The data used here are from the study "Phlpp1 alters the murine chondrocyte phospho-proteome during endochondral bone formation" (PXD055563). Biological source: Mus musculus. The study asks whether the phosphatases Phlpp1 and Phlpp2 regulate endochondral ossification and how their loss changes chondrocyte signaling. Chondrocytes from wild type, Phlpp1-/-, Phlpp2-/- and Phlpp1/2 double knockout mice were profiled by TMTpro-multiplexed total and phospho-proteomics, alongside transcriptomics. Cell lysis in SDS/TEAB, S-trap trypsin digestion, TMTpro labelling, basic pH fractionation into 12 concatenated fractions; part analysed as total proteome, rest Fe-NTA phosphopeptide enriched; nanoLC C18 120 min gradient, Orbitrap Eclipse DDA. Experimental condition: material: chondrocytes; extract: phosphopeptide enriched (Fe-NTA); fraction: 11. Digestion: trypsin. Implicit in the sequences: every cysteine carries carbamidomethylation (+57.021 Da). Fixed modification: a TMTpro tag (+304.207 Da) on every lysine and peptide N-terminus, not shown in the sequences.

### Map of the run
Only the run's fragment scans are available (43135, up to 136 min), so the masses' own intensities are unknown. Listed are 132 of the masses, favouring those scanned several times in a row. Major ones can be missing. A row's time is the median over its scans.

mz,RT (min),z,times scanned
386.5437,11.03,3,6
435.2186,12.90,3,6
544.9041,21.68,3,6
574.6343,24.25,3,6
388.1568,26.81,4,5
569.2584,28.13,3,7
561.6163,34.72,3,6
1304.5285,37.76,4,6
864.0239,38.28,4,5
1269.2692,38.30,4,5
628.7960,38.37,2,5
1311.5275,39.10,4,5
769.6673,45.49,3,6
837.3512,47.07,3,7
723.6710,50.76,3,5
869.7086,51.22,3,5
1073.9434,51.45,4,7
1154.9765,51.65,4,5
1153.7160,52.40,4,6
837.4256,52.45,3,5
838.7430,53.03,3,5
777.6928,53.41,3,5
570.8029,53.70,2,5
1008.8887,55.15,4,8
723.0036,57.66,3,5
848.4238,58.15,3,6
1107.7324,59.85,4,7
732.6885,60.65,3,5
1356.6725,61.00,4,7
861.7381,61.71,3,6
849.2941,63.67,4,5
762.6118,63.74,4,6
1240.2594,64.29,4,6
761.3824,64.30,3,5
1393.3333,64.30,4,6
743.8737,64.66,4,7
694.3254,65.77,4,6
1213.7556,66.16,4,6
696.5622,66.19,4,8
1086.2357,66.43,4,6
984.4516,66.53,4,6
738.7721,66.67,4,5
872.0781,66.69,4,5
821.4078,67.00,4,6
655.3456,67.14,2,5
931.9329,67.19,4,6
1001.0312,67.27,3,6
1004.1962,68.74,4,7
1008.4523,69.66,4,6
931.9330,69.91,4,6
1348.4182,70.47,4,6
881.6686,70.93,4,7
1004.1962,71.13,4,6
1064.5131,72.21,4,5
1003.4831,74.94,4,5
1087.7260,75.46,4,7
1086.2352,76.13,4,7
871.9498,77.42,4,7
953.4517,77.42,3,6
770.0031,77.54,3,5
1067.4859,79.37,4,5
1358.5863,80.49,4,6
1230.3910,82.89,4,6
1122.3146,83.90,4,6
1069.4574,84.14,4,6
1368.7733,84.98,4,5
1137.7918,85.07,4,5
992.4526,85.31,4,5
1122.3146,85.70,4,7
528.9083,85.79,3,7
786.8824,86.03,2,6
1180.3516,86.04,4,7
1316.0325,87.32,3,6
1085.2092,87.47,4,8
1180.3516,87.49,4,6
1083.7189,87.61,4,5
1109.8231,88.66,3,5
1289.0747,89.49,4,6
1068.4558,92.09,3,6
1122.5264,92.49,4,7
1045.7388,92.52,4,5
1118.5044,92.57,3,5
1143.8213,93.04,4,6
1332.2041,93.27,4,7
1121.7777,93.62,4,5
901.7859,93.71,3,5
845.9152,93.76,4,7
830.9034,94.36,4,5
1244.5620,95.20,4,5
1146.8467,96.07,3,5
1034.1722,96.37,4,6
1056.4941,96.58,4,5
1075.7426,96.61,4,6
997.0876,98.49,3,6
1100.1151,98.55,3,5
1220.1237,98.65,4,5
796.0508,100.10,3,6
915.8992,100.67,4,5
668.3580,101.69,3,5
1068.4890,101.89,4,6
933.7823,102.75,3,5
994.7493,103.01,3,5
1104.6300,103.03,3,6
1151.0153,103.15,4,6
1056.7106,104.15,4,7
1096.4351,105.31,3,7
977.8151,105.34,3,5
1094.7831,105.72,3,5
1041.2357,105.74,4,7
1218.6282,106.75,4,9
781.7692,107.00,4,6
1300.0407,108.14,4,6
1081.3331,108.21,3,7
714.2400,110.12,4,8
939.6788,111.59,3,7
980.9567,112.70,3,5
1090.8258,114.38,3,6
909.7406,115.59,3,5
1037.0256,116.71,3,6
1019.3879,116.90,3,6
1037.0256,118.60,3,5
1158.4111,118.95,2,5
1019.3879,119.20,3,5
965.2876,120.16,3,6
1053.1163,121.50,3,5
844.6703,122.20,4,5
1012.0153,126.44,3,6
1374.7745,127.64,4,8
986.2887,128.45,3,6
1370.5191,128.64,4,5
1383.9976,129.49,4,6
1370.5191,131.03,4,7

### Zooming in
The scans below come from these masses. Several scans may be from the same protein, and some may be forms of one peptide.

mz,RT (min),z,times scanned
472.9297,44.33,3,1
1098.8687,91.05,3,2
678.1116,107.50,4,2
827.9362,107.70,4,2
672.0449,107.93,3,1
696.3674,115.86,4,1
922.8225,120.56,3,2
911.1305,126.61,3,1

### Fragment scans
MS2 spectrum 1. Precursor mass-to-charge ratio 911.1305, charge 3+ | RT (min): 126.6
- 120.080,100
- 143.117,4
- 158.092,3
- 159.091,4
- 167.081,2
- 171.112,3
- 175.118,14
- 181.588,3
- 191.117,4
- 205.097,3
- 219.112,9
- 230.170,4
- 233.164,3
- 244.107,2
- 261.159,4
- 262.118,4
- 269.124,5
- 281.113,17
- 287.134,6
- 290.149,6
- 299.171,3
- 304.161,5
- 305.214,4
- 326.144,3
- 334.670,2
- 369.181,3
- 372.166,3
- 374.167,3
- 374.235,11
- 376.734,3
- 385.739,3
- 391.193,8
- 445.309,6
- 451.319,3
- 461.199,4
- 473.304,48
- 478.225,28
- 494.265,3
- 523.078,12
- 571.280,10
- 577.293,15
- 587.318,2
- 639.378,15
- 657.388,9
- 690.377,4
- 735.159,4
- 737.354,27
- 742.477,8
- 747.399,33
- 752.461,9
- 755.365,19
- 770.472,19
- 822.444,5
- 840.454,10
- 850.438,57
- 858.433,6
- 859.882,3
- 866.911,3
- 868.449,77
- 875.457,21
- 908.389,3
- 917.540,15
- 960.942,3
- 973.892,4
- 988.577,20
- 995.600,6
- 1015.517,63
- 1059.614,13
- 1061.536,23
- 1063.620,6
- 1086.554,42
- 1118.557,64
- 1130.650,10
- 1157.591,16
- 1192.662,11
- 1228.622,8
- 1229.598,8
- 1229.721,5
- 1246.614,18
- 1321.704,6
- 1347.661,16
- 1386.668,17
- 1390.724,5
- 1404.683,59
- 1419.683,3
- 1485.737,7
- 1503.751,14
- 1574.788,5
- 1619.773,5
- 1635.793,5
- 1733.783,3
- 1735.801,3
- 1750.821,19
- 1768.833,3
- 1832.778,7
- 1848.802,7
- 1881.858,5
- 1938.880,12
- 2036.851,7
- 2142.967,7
Interpretation: S(+79.97)VPSIFAAAVGTQGWQGLVSSER
Conf.: firm, 99%
Other possibilities: -
Explained peaks: 120.080 imm F | 868.449 b5 | 1118.557 y10 | 1015.517 b6 | 1404.683 y13 | 850.438 b5-H2O | 473.304 b2-H3PO4 | 1086.554 b7 | 747.399 y7 | 478.225 y4 | 737.354 b4-H2O | 1061.536 y9 | 875.457 y8 | 988.577 b7-H3PO4 | 770.472 b5-H3PO4 | 755.365 b4 | 1246.614 y11 | 1386.668 y13-H2O | 1157.591 b8 | 1347.661 y12 | 577.293 y5 | 917.540 b6-H3PO4 | 1503.751 y14 | 175.118 y1 | 1059.614 b8-H3PO4 | 840.454 a5 | 571.280 b2 | 1130.650 b9-H3PO4 | 219.112 int FA | 657.388 b4-H3PO4 | 1228.622 b9 | 1229.598 y11-NH3 | 391.193 y3 | 1485.737 y14-H2O | 858.433 y8-NH3 | 290.149 int FAA | 287.134 y2-NH3 | 1574.788 y15 | 1229.721 b10-H3PO4 | 304.161 y2 | 305.214 cleaved tag | 159.091 imm W | 143.117 int AV-CO | 261.159 int IF | 690.377 y6 | 461.199 y4-NH3 | 191.117 int FA-CO | 372.166 int QGW | 233.164 int IF-CO | 158.092 y1-NH3 | 299.171 int QGL | 374.167 y3-NH3 | 171.112 int AV | 587.318 int PSIFAA | 244.107 int GW

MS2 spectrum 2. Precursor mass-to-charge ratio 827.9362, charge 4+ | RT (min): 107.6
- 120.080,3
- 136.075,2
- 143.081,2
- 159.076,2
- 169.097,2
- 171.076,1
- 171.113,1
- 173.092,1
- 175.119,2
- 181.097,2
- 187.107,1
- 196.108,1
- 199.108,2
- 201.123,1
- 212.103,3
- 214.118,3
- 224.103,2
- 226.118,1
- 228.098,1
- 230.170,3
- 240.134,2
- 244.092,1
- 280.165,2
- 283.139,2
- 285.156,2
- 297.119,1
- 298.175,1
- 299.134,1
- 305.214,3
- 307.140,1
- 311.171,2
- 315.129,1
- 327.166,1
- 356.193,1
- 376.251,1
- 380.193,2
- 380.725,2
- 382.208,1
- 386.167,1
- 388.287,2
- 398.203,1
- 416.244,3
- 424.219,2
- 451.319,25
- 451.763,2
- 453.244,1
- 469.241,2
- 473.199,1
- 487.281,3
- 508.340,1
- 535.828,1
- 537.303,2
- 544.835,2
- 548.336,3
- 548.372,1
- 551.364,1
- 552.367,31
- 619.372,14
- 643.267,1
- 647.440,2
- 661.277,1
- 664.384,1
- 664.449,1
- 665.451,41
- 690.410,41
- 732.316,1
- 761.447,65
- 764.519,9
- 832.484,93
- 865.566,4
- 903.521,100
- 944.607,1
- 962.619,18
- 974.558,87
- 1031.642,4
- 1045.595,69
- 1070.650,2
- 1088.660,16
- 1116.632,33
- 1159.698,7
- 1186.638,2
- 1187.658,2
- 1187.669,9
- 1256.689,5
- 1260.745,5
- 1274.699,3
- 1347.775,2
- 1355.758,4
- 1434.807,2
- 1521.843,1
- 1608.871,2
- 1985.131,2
Interpretation: ATAAAAAAAAAASVASASSSSTAGS(+79.97)PTVLTK
Conf.: firm, 99%
Other possibilities: -
Explained peaks: 903.521 b8 | 832.484 b7 | 974.558 b9 | 1045.595 b10 | 761.447 b6 | 665.451 y3 | 690.410 b5 | 1116.632 b11 | 552.367 y2 | 451.319 y1 | 962.619 y6 | 1088.660 y8-H3PO4 | 619.372 b4 | 1187.669 b12 | 764.519 y4 | 1159.698 y9-H3PO4 | 1260.745 y10-H3PO4 | 1256.689 b13-H2O | 865.566 y5 | 1031.642 y7-H3PO4 | 1355.758 b14-H2O | 305.214 cleaved tag | 214.118 int AAA | 548.336 b3 | 1274.699 b13 | 143.081 int AA | 544.835 y8-H3PO4^2 | 169.097 int SV-H2O | 285.156 int AAAA | 181.097 int PT-H2O | 647.440 y3-H2O | 1186.638 y8 | 1347.775 y11-H3PO4 | 1608.871 y14-H3PO4 | 1434.807 y12-H3PO4 | 280.165 int PTV-H2O | 159.076 int AS | 199.108 int PT | 298.175 int PTV | 376.251 b1 | 1521.843 y13-H3PO4 | 187.107 int SV | 944.607 y6-H2O | 173.092 int TA | 171.113 int VA | 201.123 int TV

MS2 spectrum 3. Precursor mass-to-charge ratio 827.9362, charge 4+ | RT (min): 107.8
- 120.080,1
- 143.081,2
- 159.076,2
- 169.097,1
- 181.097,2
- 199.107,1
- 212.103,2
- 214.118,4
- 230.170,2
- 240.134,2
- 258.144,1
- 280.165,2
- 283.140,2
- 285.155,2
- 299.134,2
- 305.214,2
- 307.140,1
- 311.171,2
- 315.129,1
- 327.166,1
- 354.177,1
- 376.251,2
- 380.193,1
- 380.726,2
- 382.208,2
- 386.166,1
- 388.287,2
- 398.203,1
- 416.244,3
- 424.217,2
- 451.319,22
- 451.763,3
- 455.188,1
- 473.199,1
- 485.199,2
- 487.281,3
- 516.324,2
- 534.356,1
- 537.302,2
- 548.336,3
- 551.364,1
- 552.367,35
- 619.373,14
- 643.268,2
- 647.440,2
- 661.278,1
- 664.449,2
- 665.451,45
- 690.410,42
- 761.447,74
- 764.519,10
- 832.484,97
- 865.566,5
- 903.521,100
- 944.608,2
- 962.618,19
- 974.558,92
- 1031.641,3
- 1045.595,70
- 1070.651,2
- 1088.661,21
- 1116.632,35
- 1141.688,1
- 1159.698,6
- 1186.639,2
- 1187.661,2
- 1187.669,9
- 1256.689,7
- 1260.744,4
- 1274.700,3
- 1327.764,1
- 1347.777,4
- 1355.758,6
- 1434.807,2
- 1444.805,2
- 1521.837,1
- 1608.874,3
Same precursor as scan 2 and at about the same time. Recurring here: scan 2's b13, y1, y2, y3, y4, y5, y6 and y8.
Interpretation: ATAAAAAAAAAASVASASSSSTAGS(+79.97)PTVLTK
Conf.: firm, 99%
Other possibilities: -
Explained peaks: 903.521 b8 | 832.484 b7 | 974.558 b9 | 761.447 b6 | 1045.595 b10 | 665.451 y3 | 690.410 b5 | 552.367 y2 | 1116.632 b11 | 451.319 y1 | 1088.661 y8-H3PO4 | 962.618 y6 | 619.373 b4 | 764.519 y4 | 1187.669 b12 | 1256.689 b13-H2O | 1355.758 b14-H2O | 1159.698 y9-H3PO4 | 865.566 y5 | 1260.744 y10-H3PO4 | 1347.777 y11-H3PO4 | 214.118 int AAA | 1274.700 b13 | 1031.641 y7-H3PO4 | 548.336 b3 | 1608.874 y14-H3PO4 | 647.440 y3-H2O | 143.081 int AA | 1434.807 y12-H3PO4 | 944.608 y6-H2O | 305.214 cleaved tag | 240.134 int ASV-H2O | 1186.639 y8 | 285.155 int AAAA | 1444.805 b15 | 181.097 int PT-H2O | 159.076 int AS | 516.324 y7-H3PO4^2 | 376.251 b1 | 258.144 int ASV | 1521.837 y13-H3PO4 | 534.356 y2-H2O | 199.107 int PT

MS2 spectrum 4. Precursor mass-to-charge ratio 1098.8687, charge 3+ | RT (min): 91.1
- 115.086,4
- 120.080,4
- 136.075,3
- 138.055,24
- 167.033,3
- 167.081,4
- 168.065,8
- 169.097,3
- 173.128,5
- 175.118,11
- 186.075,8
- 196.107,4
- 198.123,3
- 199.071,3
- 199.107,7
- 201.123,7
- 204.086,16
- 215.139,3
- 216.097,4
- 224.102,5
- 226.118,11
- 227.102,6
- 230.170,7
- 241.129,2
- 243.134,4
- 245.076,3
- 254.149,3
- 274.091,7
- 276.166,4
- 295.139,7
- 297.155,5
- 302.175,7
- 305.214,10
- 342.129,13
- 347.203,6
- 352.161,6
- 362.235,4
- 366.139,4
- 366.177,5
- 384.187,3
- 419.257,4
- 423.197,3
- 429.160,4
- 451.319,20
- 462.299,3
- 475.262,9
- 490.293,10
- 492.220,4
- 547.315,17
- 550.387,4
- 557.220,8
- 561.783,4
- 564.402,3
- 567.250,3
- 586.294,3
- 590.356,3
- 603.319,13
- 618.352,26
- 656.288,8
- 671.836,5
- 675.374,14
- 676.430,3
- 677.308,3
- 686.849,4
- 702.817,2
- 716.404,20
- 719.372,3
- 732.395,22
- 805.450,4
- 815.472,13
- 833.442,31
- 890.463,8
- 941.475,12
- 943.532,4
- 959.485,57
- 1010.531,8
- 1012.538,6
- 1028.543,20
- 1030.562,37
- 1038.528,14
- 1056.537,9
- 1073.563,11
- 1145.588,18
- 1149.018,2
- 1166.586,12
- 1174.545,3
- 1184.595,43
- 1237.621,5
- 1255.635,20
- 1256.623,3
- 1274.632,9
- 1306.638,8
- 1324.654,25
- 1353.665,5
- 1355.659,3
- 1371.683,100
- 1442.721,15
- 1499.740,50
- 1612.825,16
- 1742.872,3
Interpretation: GGAGAGGTGS(+79.97)PQASLEIGAPEDSQVLQQATR
Conf.: firm, 99%
Other possibilities: -
Explained peaks: 1371.683 y12 | 959.485 b10-H3PO4 | 1499.740 y14 | 1184.595 b12-H3PO4 | 1030.562 y9 | 833.442 b8 | 618.352 b5 | 732.395 b7 | 1255.635 b13-H3PO4 | 716.404 y6 | 1145.588 y10 | 547.315 b4 | 1612.825 y15 | 1442.721 y13 | 675.374 b6 | 815.472 y7 | 603.319 y5 | 342.129 int PED | 175.118 y1 | 226.118 int PQ | 490.293 b3 | 305.214 cleaved tag | 1056.537 b11-H3PO4 | 1274.632 y11 | 475.262 y4 | 890.463 b9 | 656.288 int PEDSQV | 557.220 int PEDSQ | 199.107 int PE-CO | 201.123 int SL | 227.102 int PE | 347.203 y3 | 1353.665 y12-H2O | 173.128 int SL-CO | 297.155 int PQA | 362.235 b1 | 276.166 y2 | 419.257 b2 | 805.450 a8 | 943.532 y8 | 429.160 int PEDS | 216.097 int SQ | 243.134 int LE | 586.294 y5-NH3 | 384.187 int PQAS | 245.076 int ED | 198.123 int PQ-CO | 169.097 int AP | 1256.623 y11-H2O | 215.139 int LE-CO | 462.299 a3 | 590.356 a5

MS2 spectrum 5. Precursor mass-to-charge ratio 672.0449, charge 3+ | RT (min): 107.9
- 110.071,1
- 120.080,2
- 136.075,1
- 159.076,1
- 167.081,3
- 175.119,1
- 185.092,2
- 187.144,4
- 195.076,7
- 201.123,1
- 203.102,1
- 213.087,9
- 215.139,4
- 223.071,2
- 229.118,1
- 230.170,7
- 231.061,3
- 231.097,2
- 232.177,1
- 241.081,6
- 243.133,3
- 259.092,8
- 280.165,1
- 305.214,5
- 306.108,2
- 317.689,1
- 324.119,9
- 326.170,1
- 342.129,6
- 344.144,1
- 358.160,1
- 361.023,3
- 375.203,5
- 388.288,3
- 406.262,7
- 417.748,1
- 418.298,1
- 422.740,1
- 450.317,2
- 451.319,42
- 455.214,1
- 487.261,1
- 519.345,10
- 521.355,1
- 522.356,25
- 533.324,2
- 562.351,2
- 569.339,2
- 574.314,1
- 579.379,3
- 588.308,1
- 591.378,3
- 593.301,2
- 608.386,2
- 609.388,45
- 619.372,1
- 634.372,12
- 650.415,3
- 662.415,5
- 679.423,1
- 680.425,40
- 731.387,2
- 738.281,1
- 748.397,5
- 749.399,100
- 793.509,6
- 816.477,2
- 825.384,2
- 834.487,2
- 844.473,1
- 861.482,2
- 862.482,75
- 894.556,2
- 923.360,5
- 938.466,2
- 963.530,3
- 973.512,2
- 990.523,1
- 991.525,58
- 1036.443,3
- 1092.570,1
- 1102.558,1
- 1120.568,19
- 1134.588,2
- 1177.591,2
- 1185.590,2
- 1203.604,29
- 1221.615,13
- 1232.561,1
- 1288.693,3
Interpretation: TIDDLEETLASAK
Conf.: firm, 99%
Other possibilities: -
Explained peaks: 749.399 b4 | 862.482 b5 | 991.525 b6 | 609.388 y3 | 451.319 y1 | 680.425 y4 | 1203.604 b8-H2O | 522.356 y2 | 1120.568 b7 | 1221.615 b8 | 634.372 b3 | 519.345 b2 | 213.087 int ET-H2O | 259.092 int EE | 406.262 b1 | 241.081 int EE-H2O | 793.509 y5 | 662.415 y4-H2O | 748.397 y11^2 | 305.214 cleaved tag | 187.144 int TL-CO | 215.139 int TL | 963.530 a6 | 243.133 int LE | 591.378 y3-H2O | 231.061 int DD | 834.487 a5 | 231.097 int ET | 894.556 y6 | 973.512 b6-H2O | 731.387 b4-H2O | 344.144 int IDD | 159.076 int AS | 229.118 int ID | 1092.570 a7 | 358.160 int DLE | 201.123 int ID-CO | 203.102 int ET-CO | 1102.558 b7-H2O | 844.473 b5-H2O

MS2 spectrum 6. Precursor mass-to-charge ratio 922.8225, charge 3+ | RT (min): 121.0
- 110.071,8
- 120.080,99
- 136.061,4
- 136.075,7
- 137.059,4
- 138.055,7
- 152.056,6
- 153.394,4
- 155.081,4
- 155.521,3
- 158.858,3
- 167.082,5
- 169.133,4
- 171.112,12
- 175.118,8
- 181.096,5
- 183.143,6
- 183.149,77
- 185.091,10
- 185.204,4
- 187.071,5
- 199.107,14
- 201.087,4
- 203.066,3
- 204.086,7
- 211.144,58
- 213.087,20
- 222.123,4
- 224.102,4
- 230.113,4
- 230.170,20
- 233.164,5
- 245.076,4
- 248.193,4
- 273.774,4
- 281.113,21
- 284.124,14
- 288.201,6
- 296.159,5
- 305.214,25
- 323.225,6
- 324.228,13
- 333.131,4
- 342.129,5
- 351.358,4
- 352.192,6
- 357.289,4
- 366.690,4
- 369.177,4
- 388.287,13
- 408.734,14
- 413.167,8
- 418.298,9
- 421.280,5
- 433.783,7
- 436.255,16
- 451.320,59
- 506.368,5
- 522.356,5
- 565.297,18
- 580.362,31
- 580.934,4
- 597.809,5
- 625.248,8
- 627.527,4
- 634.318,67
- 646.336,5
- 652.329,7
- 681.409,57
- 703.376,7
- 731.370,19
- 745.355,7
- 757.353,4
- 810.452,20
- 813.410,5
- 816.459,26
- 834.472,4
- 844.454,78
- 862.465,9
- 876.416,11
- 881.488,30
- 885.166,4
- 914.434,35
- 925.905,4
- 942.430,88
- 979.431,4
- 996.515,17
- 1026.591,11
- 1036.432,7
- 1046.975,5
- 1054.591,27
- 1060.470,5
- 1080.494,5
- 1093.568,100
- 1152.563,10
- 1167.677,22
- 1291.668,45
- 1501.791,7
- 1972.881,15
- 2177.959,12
Interpretation: MES(+79.97)PIPILPLPTPDAETEK
Conf.: firm, 99%
Other possibilities: -
Explained peaks: 1093.568 y7 | 942.430 b5 | 844.454 b5-H3PO4 | 183.149 int PI-CO | 634.318 b3-H3PO4 | 451.320 y1 | 211.144 int PI | 681.409 y3 | 1291.668 y9 | 914.434 a5 | 580.362 y2 | 881.488 y5 | 1054.591 b7-H3PO4 | 305.214 cleaved tag | 1167.677 b8-H3PO4 | 213.087 int PD | 810.452 y4 | 731.370 b4-H3PO4 | 565.297 b2 | 996.515 y6 | 436.255 b1 | 284.124 int PDA | 199.107 int PT | 324.228 int IPI | 171.112 int PT-CO | 1152.563 b7 | 185.091 int PD-CO | 413.167 int PDAE | 1501.791 y11 | 597.809 y8^2 | 421.280 int PIPI | 646.336 y9^2 | 187.071 int DA | 181.096 int PT-H2O | 296.159 int PTP | 201.087 int AE

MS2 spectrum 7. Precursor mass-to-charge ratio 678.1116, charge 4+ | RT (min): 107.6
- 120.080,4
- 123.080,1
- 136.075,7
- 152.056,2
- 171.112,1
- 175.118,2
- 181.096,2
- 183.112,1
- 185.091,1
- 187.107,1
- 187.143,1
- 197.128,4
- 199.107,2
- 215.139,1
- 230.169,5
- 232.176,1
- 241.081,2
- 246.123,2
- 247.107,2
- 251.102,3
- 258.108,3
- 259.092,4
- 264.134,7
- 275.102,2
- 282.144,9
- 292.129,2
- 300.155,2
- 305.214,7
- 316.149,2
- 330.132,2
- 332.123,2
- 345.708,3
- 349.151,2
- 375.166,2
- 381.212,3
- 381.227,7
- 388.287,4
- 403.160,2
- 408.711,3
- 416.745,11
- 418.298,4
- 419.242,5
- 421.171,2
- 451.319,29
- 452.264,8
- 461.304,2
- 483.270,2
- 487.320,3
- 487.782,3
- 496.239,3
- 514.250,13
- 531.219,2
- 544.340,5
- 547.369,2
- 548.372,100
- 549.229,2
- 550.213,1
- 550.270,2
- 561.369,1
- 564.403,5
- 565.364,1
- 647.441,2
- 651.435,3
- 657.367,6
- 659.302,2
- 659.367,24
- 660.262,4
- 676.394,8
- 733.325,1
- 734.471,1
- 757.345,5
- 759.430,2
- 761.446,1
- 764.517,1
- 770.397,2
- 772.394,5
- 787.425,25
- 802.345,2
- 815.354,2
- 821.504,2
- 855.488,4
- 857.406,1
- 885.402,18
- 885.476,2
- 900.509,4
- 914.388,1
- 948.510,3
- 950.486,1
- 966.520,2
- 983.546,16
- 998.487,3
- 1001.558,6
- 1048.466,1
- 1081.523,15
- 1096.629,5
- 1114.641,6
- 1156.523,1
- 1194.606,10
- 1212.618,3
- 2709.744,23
Interpretation: LS(+79.97)GDQITLPTTVDYSSVPK
Conf.: firm, 99%
Other possibilities: -
Explained peaks: 548.372 y2 | 451.319 y1 | 787.425 b5-H3PO4 | 659.367 b4-H3PO4 | 885.402 b5 | 1081.523 b7-H2O | 514.250 int PTTVD | 1194.606 b8-H2O | 282.144 int PTT-H2O | 136.075 imm Y | 305.214 cleaved tag | 1001.558 b7-H3PO4 | 1114.641 b8-H3PO4 | 757.345 b4 | 544.340 b3-H3PO4 | 900.509 b6-H3PO4 | 418.298 b1 | 197.128 int VP | 1212.618 b8 | 998.487 b6 | 251.102 int YS | 487.320 b2-H3PO4 | 300.155 int PTT | 316.149 int TVD | 821.504 y5 | 199.107 int PT | 181.096 int PT-H2O | 647.441 y3 | 857.406 a5 | 734.471 y4 | 215.139 int IT | 187.143 int IT-CO | 171.112 int PT-CO | 187.107 int SV

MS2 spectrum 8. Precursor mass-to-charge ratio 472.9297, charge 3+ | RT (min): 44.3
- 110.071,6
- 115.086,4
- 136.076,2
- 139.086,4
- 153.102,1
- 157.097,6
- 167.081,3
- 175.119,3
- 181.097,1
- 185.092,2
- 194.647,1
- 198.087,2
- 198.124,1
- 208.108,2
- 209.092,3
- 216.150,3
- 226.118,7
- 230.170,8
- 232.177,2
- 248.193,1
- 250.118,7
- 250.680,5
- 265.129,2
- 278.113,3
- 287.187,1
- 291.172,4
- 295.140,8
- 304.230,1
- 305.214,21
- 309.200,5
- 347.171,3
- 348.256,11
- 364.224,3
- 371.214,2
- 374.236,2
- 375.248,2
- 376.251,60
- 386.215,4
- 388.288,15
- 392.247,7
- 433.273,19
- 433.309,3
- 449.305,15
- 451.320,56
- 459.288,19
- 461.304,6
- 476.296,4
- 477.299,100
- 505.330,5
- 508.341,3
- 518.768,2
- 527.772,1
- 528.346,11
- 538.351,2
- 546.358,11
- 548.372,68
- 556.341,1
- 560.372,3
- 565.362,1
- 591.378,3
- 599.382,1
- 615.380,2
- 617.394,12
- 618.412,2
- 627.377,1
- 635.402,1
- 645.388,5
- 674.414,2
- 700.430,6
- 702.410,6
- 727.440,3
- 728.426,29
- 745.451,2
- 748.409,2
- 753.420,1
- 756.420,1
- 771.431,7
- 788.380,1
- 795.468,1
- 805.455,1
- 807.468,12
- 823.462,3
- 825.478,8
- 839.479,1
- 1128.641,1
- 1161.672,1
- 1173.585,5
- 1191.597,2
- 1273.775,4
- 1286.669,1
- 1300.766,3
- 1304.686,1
Interpretation: ATPQS(+79.97)PK
Conf.: firm, 99%
Other possibilities: -
Explained peaks: 477.299 b2 | 548.372 y2 | 376.251 b1 | 451.320 y1 | 305.214 cleaved tag | 459.288 b2-H2O | 449.305 a2 | 617.394 y3-H3PO4 | 546.358 a3 | 348.256 a1 | 226.118 int PQ | 771.431 b5-H3PO4 | 702.410 b4 | 309.200 y3-H3PO4^2 | 433.309 y1-H2O | 674.414 a4 | 745.451 y4-H3PO4 | 556.341 b3-H2O | 198.124 int PQ-CO

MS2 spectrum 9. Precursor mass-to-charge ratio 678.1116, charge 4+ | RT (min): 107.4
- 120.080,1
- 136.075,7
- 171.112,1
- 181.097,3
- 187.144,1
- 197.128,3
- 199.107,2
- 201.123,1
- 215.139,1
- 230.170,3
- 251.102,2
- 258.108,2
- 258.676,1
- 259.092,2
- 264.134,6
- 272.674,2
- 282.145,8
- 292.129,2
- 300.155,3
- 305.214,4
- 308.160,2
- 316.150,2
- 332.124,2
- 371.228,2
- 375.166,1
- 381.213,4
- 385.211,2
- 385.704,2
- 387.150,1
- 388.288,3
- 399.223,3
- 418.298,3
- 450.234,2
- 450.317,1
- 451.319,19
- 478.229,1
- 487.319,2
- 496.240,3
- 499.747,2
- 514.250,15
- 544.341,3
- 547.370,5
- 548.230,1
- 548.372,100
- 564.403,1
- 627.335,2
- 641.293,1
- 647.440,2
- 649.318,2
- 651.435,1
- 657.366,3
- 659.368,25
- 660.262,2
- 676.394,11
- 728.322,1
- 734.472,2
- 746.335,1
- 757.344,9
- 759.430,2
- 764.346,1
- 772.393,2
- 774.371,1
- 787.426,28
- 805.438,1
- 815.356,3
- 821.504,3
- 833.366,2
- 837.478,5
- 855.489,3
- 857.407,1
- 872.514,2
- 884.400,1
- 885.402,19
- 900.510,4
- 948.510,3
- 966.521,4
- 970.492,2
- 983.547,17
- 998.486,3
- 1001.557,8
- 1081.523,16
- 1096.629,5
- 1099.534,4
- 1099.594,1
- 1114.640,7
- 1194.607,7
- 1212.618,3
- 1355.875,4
The same precursor as scan 7 and at about the same time. Shared peaks include that scan's b5, b6, b8, y1, y2, y3, y4 and y5.
Interpretation: LS(+79.97)GDQITLPTTVDYSSVPK
Conf.: firm, 99%
Other possibilities: -
Explained peaks: 548.372 y2 | 787.426 b5-H3PO4 | 659.368 b4-H3PO4 | 451.319 y1 | 885.402 b5 | 1081.523 b7-H2O | 514.250 int PTTVD | 757.344 b4 | 1001.557 b7-H3PO4 | 282.145 int PTT-H2O | 136.075 imm Y | 1194.607 b8-H2O | 1114.640 b8-H3PO4 | 900.510 b6-H3PO4 | 305.214 cleaved tag | 1099.534 b7 | 544.341 b3-H3PO4 | 998.486 b6 | 197.128 int VP | 1212.618 b8 | 418.298 b1 | 399.223 int PTTV | 821.504 y5 | 181.097 int PT-H2O | 300.155 int PTT | 199.107 int PT | 734.472 y4 | 487.319 b2-H3PO4 | 316.150 int TVD | 647.440 y3 | 970.492 a6 | 251.102 int YS | 187.144 int IT-CO | 201.123 int TV | 1099.594 y7 | 857.407 a5 | 171.112 int PT-CO | 215.139 int IT

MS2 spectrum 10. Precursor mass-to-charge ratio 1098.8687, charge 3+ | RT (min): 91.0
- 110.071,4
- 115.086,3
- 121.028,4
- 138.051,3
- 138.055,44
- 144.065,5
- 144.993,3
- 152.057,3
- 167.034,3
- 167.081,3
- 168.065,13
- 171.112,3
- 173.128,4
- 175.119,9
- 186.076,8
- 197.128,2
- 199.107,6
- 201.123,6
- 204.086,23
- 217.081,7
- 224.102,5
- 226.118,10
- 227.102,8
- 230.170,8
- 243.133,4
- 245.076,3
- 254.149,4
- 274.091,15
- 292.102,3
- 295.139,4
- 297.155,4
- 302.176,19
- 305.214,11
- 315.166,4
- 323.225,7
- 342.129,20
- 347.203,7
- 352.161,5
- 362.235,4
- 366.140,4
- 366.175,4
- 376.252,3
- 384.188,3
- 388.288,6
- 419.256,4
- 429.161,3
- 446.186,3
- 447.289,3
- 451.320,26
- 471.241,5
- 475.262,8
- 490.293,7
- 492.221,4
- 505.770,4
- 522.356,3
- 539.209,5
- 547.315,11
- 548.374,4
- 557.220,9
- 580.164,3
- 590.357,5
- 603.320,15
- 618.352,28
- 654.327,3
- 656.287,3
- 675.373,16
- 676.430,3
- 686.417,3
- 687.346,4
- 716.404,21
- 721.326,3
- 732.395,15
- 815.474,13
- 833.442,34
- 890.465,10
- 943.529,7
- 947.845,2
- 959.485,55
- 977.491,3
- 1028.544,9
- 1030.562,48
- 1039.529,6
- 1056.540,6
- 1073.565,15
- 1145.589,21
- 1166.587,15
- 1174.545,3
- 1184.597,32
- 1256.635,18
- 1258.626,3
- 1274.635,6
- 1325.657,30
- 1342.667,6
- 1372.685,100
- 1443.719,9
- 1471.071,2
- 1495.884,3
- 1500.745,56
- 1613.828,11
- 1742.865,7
Same precursor as scan 4 and at about the same time. The peaks in common include that scan's y4, y5, y6, y7, y8, y9, y10 and y11.
Interpretation: GGAGAGGTGS(+79.97)PQASLEIGAPEDSQVLQQATR
Conf.: good, 85%
Other possibilities: GGAGAGGTGSPQAS(+79.97)LEIGAPEDSQVLQQATR - speculative, 10%
The fragments leave the site open.
Explained peaks under the best match: 959.485 b10-H3PO4 | 1030.562 y9 | 833.442 b8 | 1184.597 b12-H3PO4 | 1325.657 y27-H3PO4^2 | 618.352 b5 | 1145.589 y10 | 716.404 y6 | 342.129 int PED | 675.373 b6 | 732.395 b7 | 603.320 y5 | 815.474 y7 | 547.315 b4 | 305.214 cleaved tag | 226.118 int PQ | 890.465 b9 | 175.119 y1 | 557.220 int PEDSQ | 227.102 int PE | 475.262 y4 | 943.529 y8 | 490.293 b3 | 217.081 int ED-CO | 347.203 y3 | 199.107 int PE-CO | 1342.667 b14-H3PO4 | 201.123 int SL | 1274.635 y11 | 1056.540 b11-H3PO4 | 590.357 a5 | 315.166 int SQV | 297.155 int PQA | 419.256 b2 | 243.133 int LE | 362.235 b1 | 173.128 int SL-CO | 384.188 int PQAS | 245.076 int ED | 656.287 int PEDSQV | 429.161 int PEDS | 171.112 int IG

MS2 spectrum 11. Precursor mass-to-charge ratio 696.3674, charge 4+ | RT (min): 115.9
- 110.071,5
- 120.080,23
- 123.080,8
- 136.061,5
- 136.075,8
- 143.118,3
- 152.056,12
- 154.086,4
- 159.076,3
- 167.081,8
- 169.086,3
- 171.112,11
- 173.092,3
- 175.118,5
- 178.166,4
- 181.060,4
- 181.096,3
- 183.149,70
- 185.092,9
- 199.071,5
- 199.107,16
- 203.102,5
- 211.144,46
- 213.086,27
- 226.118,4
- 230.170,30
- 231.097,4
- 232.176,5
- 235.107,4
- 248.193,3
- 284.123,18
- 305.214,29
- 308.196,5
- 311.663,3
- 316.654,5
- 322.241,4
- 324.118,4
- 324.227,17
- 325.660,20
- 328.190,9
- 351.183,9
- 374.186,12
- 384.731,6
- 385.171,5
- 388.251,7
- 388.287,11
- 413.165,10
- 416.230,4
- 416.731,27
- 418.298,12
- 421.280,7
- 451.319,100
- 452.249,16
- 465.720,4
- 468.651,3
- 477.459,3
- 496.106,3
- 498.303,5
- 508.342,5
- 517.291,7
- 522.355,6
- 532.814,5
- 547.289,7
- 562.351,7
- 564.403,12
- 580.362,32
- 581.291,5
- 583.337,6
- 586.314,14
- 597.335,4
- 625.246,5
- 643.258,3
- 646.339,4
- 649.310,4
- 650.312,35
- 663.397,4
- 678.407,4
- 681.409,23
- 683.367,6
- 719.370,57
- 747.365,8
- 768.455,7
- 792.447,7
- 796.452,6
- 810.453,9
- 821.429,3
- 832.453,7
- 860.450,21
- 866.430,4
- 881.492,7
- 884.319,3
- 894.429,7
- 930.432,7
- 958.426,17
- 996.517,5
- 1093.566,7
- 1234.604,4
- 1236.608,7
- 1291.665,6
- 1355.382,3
Relative to scan 6, this peptide measures about 15.99 Da heavier. Shared peaks include scan 6's y2, y3, y4, y5, y6, y7, y9 and y9^2. Shifted by that mass: scan 6's b1 to 452.249, b2 to 581.291, b5 to 958.426.
Interpretation: M(+15.99)ES(+79.97)PIPILPLPTPDAETEK
Conf.: firm, 99%
Other possibilities: -
Explained peaks: 451.319 y1 | 650.312 b3-H3PO4 | 580.362 y2 | 305.214 cleaved tag | 681.409 y3 | 860.450 b5-H3PO4 | 284.123 int PDA | 958.426 b5 | 324.227 int IPI | 452.249 b1 | 413.165 int PDAE | 810.453 y4 | 747.365 b4-H3PO4 | 930.432 a5 | 1093.566 y7 | 562.351 y2-H2O | 792.447 y4-H2O | 517.291 b2-CH4SO | 547.289 y7^2 | 881.492 y5 | 421.280 int PIPI | 894.429 b5-CH4SO | 1291.665 y9 | 581.291 b2 | 385.171 int TPDA | 996.517 y6 | 308.196 int PIP | 663.397 y3-H2O | 646.339 y9^2 | 643.258 int PDAETE

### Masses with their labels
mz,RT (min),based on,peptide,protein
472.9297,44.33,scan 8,ATPQS(+79.97)PK,Incenp
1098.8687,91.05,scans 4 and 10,GGAGAGGTGS(+79.97)PQASLEIGAPEDSQVLQQATR,Amotl2
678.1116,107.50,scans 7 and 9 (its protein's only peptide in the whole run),LS(+79.97)GDQITLPTTVDYSSVPK,Ebag9 (rests on one peptide)
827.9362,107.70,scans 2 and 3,ATAAAAAAAAAASVASASSSSTAGS(+79.97)PTVLTK,Incenp
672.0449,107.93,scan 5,TIDDLEETLASAK,Tpm2
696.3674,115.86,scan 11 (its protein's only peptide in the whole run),M(+15.99)ES(+79.97)PIPILPLPTPDAETEK,Septin5 (rests on one peptide)
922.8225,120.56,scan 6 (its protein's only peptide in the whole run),MES(+79.97)PIPILPLPTPDAETEK,Septin5 (rests on one peptide)
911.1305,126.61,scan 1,S(+79.97)VPSIFAAAVGTQGWQGLVSSER,Amotl2

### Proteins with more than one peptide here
- Scans 1, 4 and 10: 2 peptides of Angiomotin-like protein 2 (Amotl2, Q8K371). These scans cover residues 41-71 and 664-686 of its 772 residues.
- Scans 2, 3 and 8: 2 peptides of Inner centromere protein (Incenp, Q9WU62). These scans cover residues 123-153 and 214-220 of its 880 residues.